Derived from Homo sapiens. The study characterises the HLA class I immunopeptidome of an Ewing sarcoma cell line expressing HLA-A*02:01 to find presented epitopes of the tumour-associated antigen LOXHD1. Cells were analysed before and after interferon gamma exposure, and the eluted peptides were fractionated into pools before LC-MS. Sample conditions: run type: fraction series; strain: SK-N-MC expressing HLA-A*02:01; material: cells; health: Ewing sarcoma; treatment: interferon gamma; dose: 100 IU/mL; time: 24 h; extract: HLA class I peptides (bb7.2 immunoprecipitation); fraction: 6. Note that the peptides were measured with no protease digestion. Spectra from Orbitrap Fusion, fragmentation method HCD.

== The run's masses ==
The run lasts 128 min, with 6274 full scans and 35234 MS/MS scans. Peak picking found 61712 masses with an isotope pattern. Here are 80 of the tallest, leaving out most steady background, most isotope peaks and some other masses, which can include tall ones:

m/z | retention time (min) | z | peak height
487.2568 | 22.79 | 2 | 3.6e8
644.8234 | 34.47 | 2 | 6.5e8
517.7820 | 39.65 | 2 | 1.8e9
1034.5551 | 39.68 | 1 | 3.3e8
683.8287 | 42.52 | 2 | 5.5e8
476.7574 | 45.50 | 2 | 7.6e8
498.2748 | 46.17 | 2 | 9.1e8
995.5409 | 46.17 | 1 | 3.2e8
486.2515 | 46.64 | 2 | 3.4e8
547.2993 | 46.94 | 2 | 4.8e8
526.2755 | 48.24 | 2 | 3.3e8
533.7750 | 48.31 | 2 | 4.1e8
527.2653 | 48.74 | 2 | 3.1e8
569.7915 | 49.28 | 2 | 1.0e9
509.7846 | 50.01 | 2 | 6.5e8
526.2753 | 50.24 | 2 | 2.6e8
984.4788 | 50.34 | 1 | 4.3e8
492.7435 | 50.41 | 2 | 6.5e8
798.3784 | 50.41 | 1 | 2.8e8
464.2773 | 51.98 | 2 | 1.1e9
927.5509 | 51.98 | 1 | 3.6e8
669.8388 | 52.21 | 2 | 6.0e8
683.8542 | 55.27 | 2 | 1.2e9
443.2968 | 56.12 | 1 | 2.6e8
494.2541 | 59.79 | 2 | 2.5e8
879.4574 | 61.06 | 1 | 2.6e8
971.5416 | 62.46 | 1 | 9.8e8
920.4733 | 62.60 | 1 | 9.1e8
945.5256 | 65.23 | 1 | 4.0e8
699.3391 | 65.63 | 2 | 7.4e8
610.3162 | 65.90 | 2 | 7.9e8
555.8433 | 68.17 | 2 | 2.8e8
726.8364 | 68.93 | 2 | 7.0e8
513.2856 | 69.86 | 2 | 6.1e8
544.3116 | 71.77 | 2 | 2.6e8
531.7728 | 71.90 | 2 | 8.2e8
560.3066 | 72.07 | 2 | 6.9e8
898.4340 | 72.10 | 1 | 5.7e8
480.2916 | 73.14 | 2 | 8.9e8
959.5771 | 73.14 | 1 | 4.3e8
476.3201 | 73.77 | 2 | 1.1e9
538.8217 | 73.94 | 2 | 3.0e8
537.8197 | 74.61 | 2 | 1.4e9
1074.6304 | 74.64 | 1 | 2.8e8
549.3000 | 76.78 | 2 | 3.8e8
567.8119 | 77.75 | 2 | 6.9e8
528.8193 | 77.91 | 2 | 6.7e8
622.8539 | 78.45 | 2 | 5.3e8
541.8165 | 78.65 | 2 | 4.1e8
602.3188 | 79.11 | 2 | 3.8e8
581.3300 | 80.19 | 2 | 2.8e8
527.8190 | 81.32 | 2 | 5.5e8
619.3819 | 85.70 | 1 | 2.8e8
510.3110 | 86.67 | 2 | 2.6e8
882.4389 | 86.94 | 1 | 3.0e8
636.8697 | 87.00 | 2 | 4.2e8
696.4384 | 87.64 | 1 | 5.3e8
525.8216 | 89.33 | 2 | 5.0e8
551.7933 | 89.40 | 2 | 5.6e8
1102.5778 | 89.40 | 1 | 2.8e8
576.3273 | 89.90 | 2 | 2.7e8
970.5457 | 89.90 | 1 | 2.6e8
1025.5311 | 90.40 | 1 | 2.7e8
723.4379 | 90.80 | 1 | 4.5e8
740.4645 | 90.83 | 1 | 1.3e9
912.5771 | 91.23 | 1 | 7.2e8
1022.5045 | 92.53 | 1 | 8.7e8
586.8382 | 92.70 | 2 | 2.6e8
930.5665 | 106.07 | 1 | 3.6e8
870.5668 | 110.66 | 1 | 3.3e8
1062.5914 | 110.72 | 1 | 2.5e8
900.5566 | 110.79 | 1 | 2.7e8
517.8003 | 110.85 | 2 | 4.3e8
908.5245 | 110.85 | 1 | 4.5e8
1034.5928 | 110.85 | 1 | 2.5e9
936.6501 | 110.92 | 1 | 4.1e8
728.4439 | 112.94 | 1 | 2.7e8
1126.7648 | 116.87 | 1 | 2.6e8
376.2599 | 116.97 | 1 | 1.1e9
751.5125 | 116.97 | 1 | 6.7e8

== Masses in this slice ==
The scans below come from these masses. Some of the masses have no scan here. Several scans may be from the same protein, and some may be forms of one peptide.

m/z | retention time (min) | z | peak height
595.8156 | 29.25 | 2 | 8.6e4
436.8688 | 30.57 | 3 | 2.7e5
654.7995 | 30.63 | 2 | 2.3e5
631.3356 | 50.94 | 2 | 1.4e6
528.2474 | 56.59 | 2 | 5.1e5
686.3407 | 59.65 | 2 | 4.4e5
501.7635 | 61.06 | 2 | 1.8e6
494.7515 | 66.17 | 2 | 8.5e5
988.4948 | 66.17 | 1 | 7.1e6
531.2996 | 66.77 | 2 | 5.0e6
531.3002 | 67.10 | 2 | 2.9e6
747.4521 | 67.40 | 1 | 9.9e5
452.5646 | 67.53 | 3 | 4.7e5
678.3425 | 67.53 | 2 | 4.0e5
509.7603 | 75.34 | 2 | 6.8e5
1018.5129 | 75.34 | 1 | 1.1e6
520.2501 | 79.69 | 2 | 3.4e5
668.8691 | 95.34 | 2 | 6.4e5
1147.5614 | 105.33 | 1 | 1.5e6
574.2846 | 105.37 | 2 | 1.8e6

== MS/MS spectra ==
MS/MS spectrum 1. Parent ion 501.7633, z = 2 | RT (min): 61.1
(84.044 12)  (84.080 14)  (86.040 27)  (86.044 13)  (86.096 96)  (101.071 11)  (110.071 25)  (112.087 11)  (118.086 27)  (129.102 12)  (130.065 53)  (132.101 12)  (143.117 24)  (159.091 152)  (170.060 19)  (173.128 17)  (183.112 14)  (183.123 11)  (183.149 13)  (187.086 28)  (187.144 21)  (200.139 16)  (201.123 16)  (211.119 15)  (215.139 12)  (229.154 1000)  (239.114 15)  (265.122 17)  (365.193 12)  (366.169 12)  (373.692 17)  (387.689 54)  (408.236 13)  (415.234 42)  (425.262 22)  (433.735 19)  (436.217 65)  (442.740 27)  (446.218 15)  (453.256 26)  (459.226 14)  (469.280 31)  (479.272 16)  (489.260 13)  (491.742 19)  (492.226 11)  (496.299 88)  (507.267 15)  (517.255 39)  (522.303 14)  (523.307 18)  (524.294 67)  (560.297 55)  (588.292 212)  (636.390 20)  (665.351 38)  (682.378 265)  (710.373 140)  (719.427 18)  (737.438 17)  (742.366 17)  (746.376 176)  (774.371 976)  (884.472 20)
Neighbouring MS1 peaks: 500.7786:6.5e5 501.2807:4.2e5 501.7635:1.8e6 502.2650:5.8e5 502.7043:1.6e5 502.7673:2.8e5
Annotation:
- imm(L/I), 86.10
- imm(R-NH3), 112.09
- y1+, 132.10
- imm(W), 159.09
- b2-NH3+, 211.12
- y2+, 229.15
- b7++, 387.69
- y3+, 415.23
- b8++, 436.22
- b4+, 446.22
- b5-CH4SO+, 453.26
- a5+, 489.26
- b5+, 517.26
- b6-CH4SO+, 524.29
- a6+, 560.30
- b6+, 588.29
- b7-CH4SO+, 710.37
- a7+, 746.38
- b7+, 774.37
Candidate peptides: {"RAM[Oxidation]AAAWPL": 0.99}
Protein: Poliovirus receptor (PVR, P15151)

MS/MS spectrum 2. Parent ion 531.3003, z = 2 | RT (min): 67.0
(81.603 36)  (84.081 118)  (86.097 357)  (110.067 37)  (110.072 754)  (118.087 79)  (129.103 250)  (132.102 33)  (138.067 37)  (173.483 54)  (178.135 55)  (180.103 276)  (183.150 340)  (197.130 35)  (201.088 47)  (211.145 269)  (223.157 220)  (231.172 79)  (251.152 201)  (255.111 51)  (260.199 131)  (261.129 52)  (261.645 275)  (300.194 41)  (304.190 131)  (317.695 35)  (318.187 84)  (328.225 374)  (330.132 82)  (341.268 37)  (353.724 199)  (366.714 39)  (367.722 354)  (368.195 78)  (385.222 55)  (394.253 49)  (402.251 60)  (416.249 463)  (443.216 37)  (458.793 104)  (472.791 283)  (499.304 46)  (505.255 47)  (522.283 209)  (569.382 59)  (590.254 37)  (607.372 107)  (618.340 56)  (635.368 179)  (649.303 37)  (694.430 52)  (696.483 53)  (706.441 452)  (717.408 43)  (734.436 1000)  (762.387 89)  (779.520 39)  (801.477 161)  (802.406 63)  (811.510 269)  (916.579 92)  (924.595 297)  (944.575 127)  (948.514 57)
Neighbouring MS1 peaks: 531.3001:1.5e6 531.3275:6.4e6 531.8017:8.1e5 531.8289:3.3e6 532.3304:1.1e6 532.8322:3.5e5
Annotation:
- imm(K-NH3), 84.08
- imm(L/I), 86.10
- y1+, 132.10
- b2-CH4SO+, 197.13
- y2+, 260.20
- b2+, 261.13
- parent-CH4SO++, 499.30
- b5+, 590.25
- y7+, 801.48
- b7+, 802.41
- y8+, 948.51
Candidate peptides: {"IM[Oxidation]AEELVKL": 0.90}
Protein: TATA element modulatory factor (TMF1, P82094)
Likely co-fragmented peptide: HLDRLVPLV (2+, m/z 531.33): y1+ 118.09, y2+ 231.17, b2+ 251.15, y3+ 328.23, b4+ 522.28, b5+ 635.37, y6+ 696.48, b6+ 734.44, y7+ 811.51, y8+ 924.60, b8+ 944.58

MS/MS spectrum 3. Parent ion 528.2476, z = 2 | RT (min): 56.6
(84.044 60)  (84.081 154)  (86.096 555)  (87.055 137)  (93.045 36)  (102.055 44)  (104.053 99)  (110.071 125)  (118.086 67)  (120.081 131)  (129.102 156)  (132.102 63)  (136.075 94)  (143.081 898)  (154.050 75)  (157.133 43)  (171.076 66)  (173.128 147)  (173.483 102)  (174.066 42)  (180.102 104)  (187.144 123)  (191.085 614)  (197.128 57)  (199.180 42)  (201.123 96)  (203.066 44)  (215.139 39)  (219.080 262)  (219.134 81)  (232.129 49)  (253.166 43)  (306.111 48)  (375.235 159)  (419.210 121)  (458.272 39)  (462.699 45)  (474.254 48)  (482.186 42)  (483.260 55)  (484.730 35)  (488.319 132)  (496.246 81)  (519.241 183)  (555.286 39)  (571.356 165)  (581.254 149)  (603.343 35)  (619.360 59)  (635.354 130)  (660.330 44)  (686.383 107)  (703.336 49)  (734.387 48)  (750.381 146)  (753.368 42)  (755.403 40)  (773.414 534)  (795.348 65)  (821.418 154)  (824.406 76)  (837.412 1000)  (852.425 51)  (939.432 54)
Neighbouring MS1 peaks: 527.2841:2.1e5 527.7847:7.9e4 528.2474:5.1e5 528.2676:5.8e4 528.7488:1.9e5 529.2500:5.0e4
Annotation:
- imm(L/I), 86.10
- imm(M), 104.05
- y1+, 132.10
- a2+, 191.09
- y2-H2O+, 201.12
- internal SD, 203.07
- b2+, 219.08
- y2+, 219.13
- b3+, 306.11
- y3+, 375.24
- y7++, 419.21
- b8++, 462.70
- y8++, 484.73
- y4+, 488.32
- parent-CH4SO++, 496.25
- parent-H2O++, 519.24
- y5-CH4SO+, 571.36
- y5+, 635.35
- y6-CH4SO+, 686.38
- y6+, 750.38
- y7-CH4SO+, 773.41
- y7+, 837.41
Candidate peptides: {"SMSDM[Oxidation]LRSL": 0.99}
Protein: Vacuolar protein sorting-associated protein 4B (VPS4B, O75351)

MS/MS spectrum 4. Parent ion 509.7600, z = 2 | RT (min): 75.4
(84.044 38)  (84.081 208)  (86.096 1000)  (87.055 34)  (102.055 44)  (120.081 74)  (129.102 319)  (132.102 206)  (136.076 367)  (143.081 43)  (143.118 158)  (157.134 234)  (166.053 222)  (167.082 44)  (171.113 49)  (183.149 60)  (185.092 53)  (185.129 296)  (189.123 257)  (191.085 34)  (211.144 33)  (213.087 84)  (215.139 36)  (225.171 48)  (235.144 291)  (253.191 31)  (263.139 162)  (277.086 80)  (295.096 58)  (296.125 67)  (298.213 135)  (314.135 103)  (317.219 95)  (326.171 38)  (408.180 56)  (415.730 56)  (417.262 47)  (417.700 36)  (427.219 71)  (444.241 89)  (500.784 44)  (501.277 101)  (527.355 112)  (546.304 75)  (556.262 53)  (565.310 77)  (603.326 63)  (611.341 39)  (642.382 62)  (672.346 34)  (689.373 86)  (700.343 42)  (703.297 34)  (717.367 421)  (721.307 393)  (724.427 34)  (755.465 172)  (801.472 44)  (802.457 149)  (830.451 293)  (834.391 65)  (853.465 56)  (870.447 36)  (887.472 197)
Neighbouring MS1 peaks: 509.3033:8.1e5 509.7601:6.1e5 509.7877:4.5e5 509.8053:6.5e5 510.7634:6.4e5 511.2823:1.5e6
Annotation:
- imm(E-H2O), 84.04
- imm(L/I), 86.10
- imm(E), 102.06
- a2+, 157.13
- y1+, 166.05
- b2+, 185.13
- y2-H2O+, 277.09
- y2+, 295.10
- internal PSE-H2O, 296.13
- b3+, 298.21
- internal PSE, 314.14
- y3+, 408.18
- internal LPSE, 427.22
- internal PSELE, 556.26
- b6+, 611.34
- y6-H2O+, 703.30
- y6+, 721.31
- b7+, 724.43
- y7+, 834.39
- b8+, 853.47
Candidate peptides: {"ALLPSELEM[Oxidation]": 0.99}
Protein: Transcription initiation factor TFIID subunit 8 (TAF8, Q7Z7C8)

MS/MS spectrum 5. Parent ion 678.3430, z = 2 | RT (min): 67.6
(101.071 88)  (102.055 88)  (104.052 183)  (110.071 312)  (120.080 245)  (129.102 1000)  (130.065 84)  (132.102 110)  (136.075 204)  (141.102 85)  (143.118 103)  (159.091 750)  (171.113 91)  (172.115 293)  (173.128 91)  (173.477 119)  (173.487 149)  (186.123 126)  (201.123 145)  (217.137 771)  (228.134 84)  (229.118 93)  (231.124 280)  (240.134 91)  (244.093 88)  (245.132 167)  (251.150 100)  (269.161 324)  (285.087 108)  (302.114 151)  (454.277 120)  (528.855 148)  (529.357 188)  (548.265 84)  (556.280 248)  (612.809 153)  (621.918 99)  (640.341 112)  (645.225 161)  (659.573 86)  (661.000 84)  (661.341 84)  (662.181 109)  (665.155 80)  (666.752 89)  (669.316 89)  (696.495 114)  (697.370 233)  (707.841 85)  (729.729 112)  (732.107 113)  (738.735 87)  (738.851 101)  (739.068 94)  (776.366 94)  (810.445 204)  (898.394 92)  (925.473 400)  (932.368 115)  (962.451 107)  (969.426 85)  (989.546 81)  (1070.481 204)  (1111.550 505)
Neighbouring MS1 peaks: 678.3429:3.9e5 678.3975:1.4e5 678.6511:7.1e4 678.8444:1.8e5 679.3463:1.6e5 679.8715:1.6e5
Annotation:
- imm(E), 102.06
- imm(M), 104.05
- imm(H), 110.07
- y1+, 132.10
- imm(W), 159.09
- internal GK, 186.12
- internal DL-CO, 201.12
- a2+, 217.14
- internal LN, 228.13
- internal DL, 229.12
- internal NE, 244.09
- b2+, 245.13
- y2-H2O+, 251.15
- y2+, 269.16
- internal WD, 302.11
- y4+, 454.28
- y9++, 556.28
- y7+, 810.45
- y8+, 925.47
- y9+, 1111.55
Candidate peptides: {"MLWDLNEGKHL": 0.99}
Protein: Small ribosomal subunit protein RACK1 (RACK1, P63244)

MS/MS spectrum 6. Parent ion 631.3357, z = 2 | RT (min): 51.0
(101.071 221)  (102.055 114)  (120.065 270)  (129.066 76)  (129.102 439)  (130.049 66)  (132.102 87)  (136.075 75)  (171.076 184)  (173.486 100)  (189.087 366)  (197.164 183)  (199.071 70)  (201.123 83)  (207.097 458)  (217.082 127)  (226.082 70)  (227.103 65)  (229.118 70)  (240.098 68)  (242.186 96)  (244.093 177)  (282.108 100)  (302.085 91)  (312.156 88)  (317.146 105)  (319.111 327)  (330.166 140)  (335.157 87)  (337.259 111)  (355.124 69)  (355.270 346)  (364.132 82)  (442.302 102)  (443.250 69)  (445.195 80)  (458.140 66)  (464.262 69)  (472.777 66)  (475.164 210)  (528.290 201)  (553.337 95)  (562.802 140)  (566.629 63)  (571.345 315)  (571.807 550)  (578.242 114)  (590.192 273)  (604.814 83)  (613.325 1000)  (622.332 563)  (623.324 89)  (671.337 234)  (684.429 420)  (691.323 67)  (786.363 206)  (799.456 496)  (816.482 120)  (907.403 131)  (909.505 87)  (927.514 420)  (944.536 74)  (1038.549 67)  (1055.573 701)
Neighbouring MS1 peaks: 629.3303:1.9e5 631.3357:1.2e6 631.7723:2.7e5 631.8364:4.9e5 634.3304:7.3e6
Annotation:
- imm(Q), 101.07
- y1-H2O+, 102.06
- y1+, 120.07
- y2-H2O+, 189.09
- internal SE-H2O, 199.07
- internal LS, 201.12
- y2+, 207.10
- internal SE, 217.08
- internal LD, 229.12
- b2+, 242.19
- internal DQ, 244.09
- internal LSE-H2O, 312.16
- y3-H2O+, 317.15
- internal LSE, 330.17
- y3+, 335.16
- b3-H2O+, 337.26
- b3+, 355.27
- b4+, 442.30
- internal LLSE, 443.25
- internal SELD, 445.20
- b8++, 464.26
- b9++, 528.29
- b5-H2O+, 553.34
- b10-H2O++, 562.80
- b5+, 571.35
- b10++, 571.81
- y5+, 578.24
- parent-H2O++, 622.33
- b6+, 684.43
- y6+, 691.32
- b7+, 799.46
- y8+, 907.40
- b8-H2O+, 909.51
- b8+, 927.51
- b9-NH3+, 1038.55
- b9+, 1055.57
Candidate peptides: {"KLLSELDQQST": 0.99}
Protein: Double-stranded RNA-binding protein Staufen homolog 1 (STAU1, O95793)

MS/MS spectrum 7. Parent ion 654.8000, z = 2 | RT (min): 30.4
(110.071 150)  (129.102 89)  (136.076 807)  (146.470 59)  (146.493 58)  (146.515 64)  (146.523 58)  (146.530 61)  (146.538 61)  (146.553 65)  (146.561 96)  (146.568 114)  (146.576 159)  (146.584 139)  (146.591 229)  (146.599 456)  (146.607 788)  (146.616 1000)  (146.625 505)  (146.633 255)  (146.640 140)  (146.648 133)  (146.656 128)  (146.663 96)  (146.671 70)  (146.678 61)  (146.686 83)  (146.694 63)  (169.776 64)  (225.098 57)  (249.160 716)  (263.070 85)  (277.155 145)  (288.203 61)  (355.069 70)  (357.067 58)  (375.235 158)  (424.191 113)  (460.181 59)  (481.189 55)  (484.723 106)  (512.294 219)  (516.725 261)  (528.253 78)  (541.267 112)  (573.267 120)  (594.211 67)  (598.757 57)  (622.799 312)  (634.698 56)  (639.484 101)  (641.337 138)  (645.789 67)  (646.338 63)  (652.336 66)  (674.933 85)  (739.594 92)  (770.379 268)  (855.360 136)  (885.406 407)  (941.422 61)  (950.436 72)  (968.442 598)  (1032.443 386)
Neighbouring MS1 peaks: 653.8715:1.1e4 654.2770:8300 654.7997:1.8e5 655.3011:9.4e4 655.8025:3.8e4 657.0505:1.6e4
Annotation:
- imm(H), 110.07
- imm(Y), 136.08
- a2+, 249.16
- b2+, 277.16
- y2+, 288.20
- y3+, 375.24
- b3+, 424.19
- y8-CH4SO++, 484.72
- y4+, 512.29
- y8++, 516.73
- y9-CH4SO++, 541.27
- y9++, 573.27
- parent-CH4SO++, 622.80
- y5+, 641.34
- parent-H2O++, 645.79
- y6+, 770.38
- y7+, 885.41
- y8-CH4SO+, 968.44
- y8+, 1032.44
Candidate peptides: {"YIM[Oxidation]DEEHSRL": 0.99}
Protein: Steroid hormone receptor ERR2 (ESRRB, O95718)

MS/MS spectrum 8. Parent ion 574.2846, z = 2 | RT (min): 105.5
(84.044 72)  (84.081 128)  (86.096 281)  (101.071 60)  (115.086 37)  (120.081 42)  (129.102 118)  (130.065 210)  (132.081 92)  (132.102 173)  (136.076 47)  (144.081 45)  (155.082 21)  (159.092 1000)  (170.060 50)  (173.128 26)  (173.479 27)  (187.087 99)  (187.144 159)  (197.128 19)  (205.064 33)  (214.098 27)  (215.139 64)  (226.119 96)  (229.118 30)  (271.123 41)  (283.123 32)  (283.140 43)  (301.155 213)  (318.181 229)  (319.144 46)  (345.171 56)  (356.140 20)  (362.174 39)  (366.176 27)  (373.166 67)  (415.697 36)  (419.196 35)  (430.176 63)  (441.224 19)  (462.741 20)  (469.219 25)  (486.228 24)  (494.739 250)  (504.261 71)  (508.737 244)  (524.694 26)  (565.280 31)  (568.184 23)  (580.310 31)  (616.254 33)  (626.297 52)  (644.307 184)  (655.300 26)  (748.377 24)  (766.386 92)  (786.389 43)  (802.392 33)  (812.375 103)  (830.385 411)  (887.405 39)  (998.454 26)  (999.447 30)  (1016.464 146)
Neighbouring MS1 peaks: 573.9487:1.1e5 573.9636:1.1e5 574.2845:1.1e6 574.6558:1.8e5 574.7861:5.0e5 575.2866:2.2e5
Annotation:
- imm(Q-NH3), 84.04
- imm(L/I), 86.10
- imm(Q), 101.07
- y1+, 132.10
- internal GP, 155.08
- imm(W), 159.09
- a2+, 187.14
- b2-H2O+, 197.13
- internal M[Oxidation]G, 205.06
- b2+, 215.14
- internal PQ, 226.12
- internal GPQ, 283.14
- y2+, 318.18
- internal WW-CO, 345.17
- b3+, 362.17
- internal WW, 373.17
- b4+, 419.20
- internal M[Oxidation]GPQ, 430.18
- internal GPQW, 469.22
- y3+, 504.26
- parent-H2O++, 565.28
- b6-CH4SO+, 580.31
- b6-H2O+, 626.30
- b6+, 644.31
- b7-CH4SO+, 766.39
- y6+, 786.39
- a7+, 802.39
- b7-H2O+, 812.38
- b7+, 830.39
- b8-H2O+, 998.45
- b8-NH3+, 999.45
- b8+, 1016.46
Candidate peptides: {"TLM[Oxidation]GPQWWL": 0.99}
Protein: E3 ubiquitin-protein ligase MARCHF6 (MARCHF6, O60337)

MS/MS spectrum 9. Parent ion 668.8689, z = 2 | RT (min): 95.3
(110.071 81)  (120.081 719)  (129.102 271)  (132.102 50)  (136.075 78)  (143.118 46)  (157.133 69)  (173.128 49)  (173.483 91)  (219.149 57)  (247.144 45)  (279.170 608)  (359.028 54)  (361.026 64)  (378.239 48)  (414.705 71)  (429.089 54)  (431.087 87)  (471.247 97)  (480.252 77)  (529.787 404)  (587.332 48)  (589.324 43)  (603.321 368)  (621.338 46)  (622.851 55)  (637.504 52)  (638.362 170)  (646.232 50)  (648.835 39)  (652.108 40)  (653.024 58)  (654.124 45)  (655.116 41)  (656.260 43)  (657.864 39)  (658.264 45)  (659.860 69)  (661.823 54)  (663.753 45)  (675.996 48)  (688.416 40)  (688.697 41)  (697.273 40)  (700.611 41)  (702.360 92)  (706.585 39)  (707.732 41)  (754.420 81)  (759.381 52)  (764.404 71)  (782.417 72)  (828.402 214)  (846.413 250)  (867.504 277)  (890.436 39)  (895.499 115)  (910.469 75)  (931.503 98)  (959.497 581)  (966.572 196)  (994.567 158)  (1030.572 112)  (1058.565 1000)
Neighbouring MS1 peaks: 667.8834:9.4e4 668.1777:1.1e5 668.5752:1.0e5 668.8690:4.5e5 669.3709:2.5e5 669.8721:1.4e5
Annotation:
- imm(F), 120.08
- y1+, 132.10
- internal VF-CO, 219.15
- internal VF, 247.14
- y2+, 279.17
- y3+, 378.24
- b8-H2O++, 414.71
- b9-H2O++, 471.25
- b9++, 480.25
- b10++, 529.79
- b5+, 587.33
- b11++, 603.32
- b6-CH4SO+, 638.36
- parent-H2O++, 659.86
- b6+, 702.36
- b7+, 759.38
- b8-CH4SO+, 782.42
- b8-H2O+, 828.40
- b8+, 846.41
- b9-CH4SO+, 895.50
- a9+, 931.50
- b9+, 959.50
- b10-CH4SO+, 994.57
- a10+, 1030.57
- b10+, 1058.57
Candidate peptides: {"RM[Oxidation]LGLDGSLVFL": 0.98}
Protein: E3 ubiquitin-protein ligase MARCHF6 (MARCHF6, O60337)

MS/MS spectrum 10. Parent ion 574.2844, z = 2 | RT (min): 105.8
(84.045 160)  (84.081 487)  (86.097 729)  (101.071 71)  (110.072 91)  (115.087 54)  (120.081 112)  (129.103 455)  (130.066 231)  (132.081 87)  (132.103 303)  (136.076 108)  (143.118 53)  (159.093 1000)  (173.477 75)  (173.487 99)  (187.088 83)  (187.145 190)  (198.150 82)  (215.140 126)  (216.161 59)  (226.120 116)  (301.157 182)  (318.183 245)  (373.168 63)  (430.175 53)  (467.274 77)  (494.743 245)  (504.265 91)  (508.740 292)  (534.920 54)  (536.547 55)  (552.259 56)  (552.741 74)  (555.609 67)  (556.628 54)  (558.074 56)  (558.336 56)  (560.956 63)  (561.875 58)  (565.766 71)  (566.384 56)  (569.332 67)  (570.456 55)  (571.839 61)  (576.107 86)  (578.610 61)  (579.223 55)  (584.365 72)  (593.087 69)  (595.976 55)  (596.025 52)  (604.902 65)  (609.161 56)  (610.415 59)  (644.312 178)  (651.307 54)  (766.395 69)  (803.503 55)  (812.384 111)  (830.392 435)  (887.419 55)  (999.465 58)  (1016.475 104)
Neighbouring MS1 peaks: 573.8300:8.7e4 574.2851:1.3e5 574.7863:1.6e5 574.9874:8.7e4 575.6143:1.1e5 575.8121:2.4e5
The same precursor as scan 8 and at about the same time. The peaks in common include that scan's b2+, b6+, b7+, b8+, y1+, y2+ and y3+.
Annotation:
- imm(Q-NH3), 84.05
- imm(L/I), 86.10
- imm(Q), 101.07
- y1+, 132.10
- imm(W), 159.09
- a2+, 187.15
- b2+, 215.14
- internal PQ, 226.12
- y2+, 318.18
- internal WW, 373.17
- internal M[Oxidation]GPQ, 430.18
- y3+, 504.27
- b6+, 644.31
- b7-CH4SO+, 766.40
- b7-H2O+, 812.38
- b7+, 830.39
- b8+, 1016.48
Candidate peptides: {"TLM[Oxidation]GPQWWL": 0.98}
Protein: E3 ubiquitin-protein ligase MARCHF6 (MARCHF6, O60337)

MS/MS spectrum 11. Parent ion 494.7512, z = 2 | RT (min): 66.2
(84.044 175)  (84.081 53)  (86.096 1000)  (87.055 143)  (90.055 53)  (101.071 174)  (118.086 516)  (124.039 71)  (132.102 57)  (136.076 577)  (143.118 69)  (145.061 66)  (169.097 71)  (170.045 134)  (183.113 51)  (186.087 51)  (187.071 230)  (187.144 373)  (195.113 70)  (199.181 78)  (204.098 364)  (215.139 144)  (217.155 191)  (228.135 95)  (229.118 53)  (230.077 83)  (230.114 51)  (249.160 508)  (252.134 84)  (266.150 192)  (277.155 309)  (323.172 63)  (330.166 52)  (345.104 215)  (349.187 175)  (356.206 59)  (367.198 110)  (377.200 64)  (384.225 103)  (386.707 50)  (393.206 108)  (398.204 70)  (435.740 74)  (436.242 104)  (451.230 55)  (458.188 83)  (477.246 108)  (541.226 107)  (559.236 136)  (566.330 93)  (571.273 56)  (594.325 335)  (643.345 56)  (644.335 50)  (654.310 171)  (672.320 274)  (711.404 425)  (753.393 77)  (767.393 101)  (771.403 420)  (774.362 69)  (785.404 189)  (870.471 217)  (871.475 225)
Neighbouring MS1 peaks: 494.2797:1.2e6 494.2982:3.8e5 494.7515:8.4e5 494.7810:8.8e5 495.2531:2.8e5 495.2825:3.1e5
Annotation:
- imm(L/I), 86.10
- imm(N), 87.06
- y1+, 90.06
- y2-H2O+, 186.09
- y2-NH3+, 187.07
- a2+, 187.14
- y2+, 204.10
- b2+, 215.14
- internal DGG, 230.08
- b3+, 330.17
- internal DGGD, 345.10
- b6-H2O+, 541.23
- b6+, 559.24
- b7-H2O+, 654.31
- b7+, 672.32
- b8-H2O+, 767.39
- y8+, 774.36
- b8+, 785.40
Candidate peptides: {"TLDGGDIINA": 0.99}
Protein: Small ribosomal subunit protein RACK1 (RACK1, P63244)
Likely co-fragmented peptide: YLPPATQVV (2+, m/z 494.28): y1+ 118.09, y2+ 217.16, b2+ 277.16, b6+ 643.35, y7+ 711.40, b7+ 771.40, b8+ 870.47

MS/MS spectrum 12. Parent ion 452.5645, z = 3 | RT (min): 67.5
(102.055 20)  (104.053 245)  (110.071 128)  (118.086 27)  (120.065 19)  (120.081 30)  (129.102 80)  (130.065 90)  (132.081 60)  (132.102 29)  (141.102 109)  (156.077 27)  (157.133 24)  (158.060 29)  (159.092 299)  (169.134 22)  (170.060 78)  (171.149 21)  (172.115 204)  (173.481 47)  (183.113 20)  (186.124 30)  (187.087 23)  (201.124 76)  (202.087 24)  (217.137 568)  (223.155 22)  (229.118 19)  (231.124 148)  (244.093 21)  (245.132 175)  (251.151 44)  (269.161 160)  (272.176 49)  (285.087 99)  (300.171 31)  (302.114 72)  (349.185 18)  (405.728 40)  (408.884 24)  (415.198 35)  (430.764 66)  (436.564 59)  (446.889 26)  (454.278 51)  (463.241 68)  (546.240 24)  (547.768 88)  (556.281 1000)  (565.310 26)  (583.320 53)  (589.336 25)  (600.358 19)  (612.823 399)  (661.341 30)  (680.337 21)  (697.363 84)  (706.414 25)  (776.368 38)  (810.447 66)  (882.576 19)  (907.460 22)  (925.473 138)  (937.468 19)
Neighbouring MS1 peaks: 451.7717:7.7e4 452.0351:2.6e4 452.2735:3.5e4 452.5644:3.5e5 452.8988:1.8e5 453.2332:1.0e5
The same neutral mass as scan 5, in a different charge state and at about the same time. Recurring here: scan 5's b2+, y1+, y2+, y4+, y7+, y8+ and y9++.
Annotation:
- imm(E), 102.06
- imm(M), 104.05
- imm(H), 110.07
- y1+, 132.10
- imm(W), 159.09
- internal GK, 186.12
- internal DL-CO, 201.12
- a2+, 217.14
- internal DL, 229.12
- internal NE, 244.09
- b2+, 245.13
- y2-H2O+, 251.15
- y2+, 269.16
- internal LW-CO, 272.18
- internal LW, 300.17
- internal WD, 302.11
- y6++, 349.19
- y7++, 405.73
- y10+++, 408.88
- internal LWD, 415.20
- parent-NH3+++, 446.89
- y4+, 454.28
- y8++, 463.24
- b4+, 546.24
- y9-NH3++, 547.77
- y9++, 556.28
- y5-H2O+, 565.31
- y5+, 583.32
- y10++, 612.82
- y6-NH3+, 680.34
- y6+, 697.36
- y7+, 810.45
- y8-H2O+, 907.46
- y8+, 925.47
Candidate peptides: {"MLWDLNEGKHL": 0.99}
Protein: Small ribosomal subunit protein RACK1 (RACK1, P63244)

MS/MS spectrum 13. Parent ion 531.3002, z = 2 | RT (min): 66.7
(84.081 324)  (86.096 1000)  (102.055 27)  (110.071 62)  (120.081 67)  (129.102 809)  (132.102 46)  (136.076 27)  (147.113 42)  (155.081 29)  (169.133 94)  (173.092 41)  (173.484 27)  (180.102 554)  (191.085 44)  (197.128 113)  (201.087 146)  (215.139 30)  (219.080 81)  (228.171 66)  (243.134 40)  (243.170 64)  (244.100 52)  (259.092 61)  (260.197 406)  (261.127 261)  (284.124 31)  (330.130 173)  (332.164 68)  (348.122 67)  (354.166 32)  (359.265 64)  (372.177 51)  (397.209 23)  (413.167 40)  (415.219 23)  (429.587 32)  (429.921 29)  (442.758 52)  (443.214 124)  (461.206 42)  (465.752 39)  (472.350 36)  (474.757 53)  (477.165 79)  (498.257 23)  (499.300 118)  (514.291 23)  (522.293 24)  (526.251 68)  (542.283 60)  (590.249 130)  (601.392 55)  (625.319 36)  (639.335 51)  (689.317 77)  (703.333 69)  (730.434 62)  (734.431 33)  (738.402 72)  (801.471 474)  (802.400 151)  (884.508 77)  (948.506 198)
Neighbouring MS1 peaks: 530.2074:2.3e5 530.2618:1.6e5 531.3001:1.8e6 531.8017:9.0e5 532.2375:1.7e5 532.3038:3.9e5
The same precursor as scan 2 and at about the same time. Shared peaks include scan 2's b2+, b5+, b7+, y1+, y2+, y7+ and y8+.
Annotation:
- imm(K-NH3), 84.08
- imm(L/I), 86.10
- imm(E), 102.06
- y1+, 132.10
- internal AE-CO, 173.09
- internal M[Oxidation]A-CO, 191.09
- b2-CH4SO+, 197.13
- internal AE, 201.09
- internal EL-CO, 215.14
- internal M[Oxidation]A, 219.08
- internal VK, 228.17
- internal EL, 243.13
- y2-NH3+, 243.17
- internal EE, 259.09
- y2+, 260.20
- b2+, 261.13
- internal AEE, 330.13
- b3+, 332.16
- internal M[Oxidation]AE, 348.12
- internal EEL-H2O, 354.17
- y3+, 359.27
- internal EEL, 372.18
- b4-CH4SO+, 397.21
- y8-CH4SO++, 442.76
- internal AEEL, 443.21
- b4+, 461.21
- b8++, 465.75
- y4+, 472.35
- y8++, 474.76
- internal M[Oxidation]AEE, 477.17
- parent-CH4SO++, 499.30
- parent-H2O++, 522.29
- b5-CH4SO+, 526.25
- b5+, 590.25
- y5+, 601.39
- b6-CH4SO+, 639.34
- b6+, 703.33
- y6+, 730.43
- b7-CH4SO+, 738.40
- y7+, 801.47
- b7+, 802.40
- y8-CH4SO+, 884.51
- y8+, 948.51
Candidate peptides: {"IM[Oxidation]AEELVKL": 0.99}
Protein: TATA element modulatory factor (TMF1, P82094)

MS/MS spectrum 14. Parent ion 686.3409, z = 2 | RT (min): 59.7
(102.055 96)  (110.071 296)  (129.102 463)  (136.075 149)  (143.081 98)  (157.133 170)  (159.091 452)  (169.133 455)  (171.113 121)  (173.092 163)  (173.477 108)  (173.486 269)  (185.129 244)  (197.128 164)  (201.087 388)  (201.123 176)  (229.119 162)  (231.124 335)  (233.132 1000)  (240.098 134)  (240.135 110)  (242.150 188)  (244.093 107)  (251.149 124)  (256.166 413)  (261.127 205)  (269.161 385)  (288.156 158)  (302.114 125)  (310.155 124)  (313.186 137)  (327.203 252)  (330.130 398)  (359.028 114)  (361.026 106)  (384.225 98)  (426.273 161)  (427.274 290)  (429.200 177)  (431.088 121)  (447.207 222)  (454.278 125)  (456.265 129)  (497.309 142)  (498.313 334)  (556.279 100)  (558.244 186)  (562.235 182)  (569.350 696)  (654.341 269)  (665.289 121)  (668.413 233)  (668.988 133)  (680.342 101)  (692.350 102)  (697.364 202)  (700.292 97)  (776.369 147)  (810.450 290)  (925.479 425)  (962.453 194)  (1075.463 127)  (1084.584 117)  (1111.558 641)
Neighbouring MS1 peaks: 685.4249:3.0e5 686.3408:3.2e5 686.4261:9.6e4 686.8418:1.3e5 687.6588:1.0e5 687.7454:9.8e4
Relative to scan 12, the neutral mass is about 16.00 Da heavier. The peaks in common include scan 12's y2+, y4+, y6+, y7+, y8+ and y9++. Moved by the same mass: scan 12's b2+ to 261.13, b4+ to 562.24.
Annotation:
- imm(E), 102.06
- imm(H), 110.07
- imm(W), 159.09
- b2-CH4SO+, 197.13
- a2+, 233.13
- y2-H2O+, 251.15
- b2+, 261.13
- y2+, 269.16
- b3-H2O+, 429.20
- b3+, 447.21
- y4+, 454.28
- y9++, 556.28
- b4+, 562.24
- parent-CH4SO++, 654.34
- y6-NH3+, 680.34
- y6+, 697.36
- y7+, 810.45
- y8+, 925.48
- y9+, 1111.56
Candidate peptides: {"M[Oxidation]LWDLNEGKHL": 0.99}
Protein: Small ribosomal subunit protein RACK1 (RACK1, P63244)

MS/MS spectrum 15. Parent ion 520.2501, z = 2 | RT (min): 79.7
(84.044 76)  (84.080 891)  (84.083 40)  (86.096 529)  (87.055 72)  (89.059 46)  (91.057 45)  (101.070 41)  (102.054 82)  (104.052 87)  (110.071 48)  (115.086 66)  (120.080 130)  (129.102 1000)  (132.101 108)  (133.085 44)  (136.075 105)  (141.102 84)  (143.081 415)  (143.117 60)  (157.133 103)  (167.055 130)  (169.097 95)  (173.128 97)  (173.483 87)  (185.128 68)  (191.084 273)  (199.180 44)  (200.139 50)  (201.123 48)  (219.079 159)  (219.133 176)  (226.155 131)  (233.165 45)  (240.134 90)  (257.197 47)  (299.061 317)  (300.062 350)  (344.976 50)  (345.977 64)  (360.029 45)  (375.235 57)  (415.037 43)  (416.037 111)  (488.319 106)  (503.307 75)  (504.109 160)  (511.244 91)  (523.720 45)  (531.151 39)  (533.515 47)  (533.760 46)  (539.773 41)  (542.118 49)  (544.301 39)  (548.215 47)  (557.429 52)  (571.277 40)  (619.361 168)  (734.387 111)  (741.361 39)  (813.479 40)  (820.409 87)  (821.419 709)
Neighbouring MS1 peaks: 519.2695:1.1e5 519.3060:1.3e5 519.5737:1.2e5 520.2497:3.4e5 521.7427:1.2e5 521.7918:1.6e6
Against scan 3, this peptide measures about 16.00 Da lighter. Recurring here: that scan's b2+, y1+, y2+, y3+ and y4+. Shifted by that mass: that scan's y5+ to 619.36, y6+ to 734.39, y7+ to 821.42.
Annotation:
- imm(L/I), 86.10
- imm(M), 104.05
- y1+, 132.10
- a2+, 191.08
- y2-H2O+, 201.12
- b2+, 219.08
- y2+, 219.13
- y3+, 375.24
- y4+, 488.32
- parent-H2O++, 511.24
- y5+, 619.36
- y6+, 734.39
- y7+, 821.42
Candidate peptides: {"SMSDMLRSL": 0.99}
Protein: Vacuolar protein sorting-associated protein 4B (VPS4B, O75351)

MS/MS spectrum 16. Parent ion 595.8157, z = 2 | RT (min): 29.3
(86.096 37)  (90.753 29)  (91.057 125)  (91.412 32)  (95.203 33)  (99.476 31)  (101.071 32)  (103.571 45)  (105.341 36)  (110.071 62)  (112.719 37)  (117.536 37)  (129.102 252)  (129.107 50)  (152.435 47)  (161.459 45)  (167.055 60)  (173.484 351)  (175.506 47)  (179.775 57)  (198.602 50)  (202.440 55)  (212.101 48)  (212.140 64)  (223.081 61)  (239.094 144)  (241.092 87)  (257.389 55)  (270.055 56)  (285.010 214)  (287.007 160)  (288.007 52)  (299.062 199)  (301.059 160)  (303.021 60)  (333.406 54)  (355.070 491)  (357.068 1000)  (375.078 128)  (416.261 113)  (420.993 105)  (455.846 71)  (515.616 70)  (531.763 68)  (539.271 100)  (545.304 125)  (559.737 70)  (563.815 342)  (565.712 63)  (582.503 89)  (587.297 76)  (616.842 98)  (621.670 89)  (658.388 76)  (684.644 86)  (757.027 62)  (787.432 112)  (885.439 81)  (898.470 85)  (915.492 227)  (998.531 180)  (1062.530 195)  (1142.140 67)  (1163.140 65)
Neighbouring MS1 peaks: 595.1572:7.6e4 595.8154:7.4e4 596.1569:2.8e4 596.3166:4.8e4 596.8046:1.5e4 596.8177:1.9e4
Annotation:
- imm(L/I), 86.10
- imm(Q), 101.07
- b2-CH4SO+, 212.14
- y3+, 416.26
- y8++, 531.76
- y4+, 545.30
- parent-CH4SO++, 563.82
- parent-NH3++, 587.30
- y5+, 658.39
- y6+, 787.43
- y7-NH3+, 898.47
- y7+, 915.49
- y8-CH4SO+, 998.53
- y8+, 1062.53
Candidate peptides: {"KM[Oxidation]QELEQRL": 0.99}
Protein: Pleckstrin homology domain-containing family H member 1 (PLEKHH1, Q9ULM0)

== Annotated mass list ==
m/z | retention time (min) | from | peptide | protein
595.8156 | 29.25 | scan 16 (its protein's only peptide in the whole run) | KM[Oxidation]QELEQRL | PLEKHH1 (rests on one peptide)
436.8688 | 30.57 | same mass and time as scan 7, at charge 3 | YIM[Oxidation]DEEHSRL | ESRRB
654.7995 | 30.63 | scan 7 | YIM[Oxidation]DEEHSRL | ESRRB
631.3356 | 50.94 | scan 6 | KLLSELDQQST | STAU1
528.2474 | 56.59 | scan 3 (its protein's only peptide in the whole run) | SMSDM[Oxidation]LRSL | VPS4B (rests on one peptide)
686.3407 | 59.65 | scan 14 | M[Oxidation]LWDLNEGKHL | RACK1
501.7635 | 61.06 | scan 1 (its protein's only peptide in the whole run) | RAM[Oxidation]AAAWPL | PVR (rests on one peptide)
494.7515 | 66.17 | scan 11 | TLDGGDIINA | RACK1
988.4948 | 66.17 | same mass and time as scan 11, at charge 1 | TLDGGDIINA | RACK1
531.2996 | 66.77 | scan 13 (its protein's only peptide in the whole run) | IM[Oxidation]AEELVKL | TMF1 (rests on one peptide)
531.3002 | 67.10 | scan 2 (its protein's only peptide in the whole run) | IM[Oxidation]AEELVKL | TMF1 (rests on one peptide)
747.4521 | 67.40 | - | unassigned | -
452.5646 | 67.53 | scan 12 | MLWDLNEGKHL | RACK1
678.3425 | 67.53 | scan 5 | MLWDLNEGKHL | RACK1
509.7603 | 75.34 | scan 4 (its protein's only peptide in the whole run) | ALLPSELEM[Oxidation] | TAF8 (rests on one peptide)
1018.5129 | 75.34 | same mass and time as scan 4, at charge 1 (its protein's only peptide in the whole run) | ALLPSELEM[Oxidation] | TAF8 (rests on one peptide)
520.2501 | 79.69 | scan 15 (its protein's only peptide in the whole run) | SMSDMLRSL | VPS4B (rests on one peptide)
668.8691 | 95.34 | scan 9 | RM[Oxidation]LGLDGSLVFL | MARCHF6
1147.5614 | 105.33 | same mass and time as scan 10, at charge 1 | TLM[Oxidation]GPQWWL | MARCHF6
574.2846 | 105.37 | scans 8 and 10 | TLM[Oxidation]GPQWWL | MARCHF6

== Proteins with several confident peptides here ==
- Scans 5, 11, 12 and 14: 2 peptides of Small ribosomal subunit protein RACK1 (RACK1, P63244). These scans cover residues 217-227 and 229-238 of its 317 residues.
- Scans 8, 9 and 10: 2 peptides of E3 ubiquitin-protein ligase MARCHF6 (MARCHF6, O60337). These scans cover residues 276-287 and 777-785 of its 910 residues.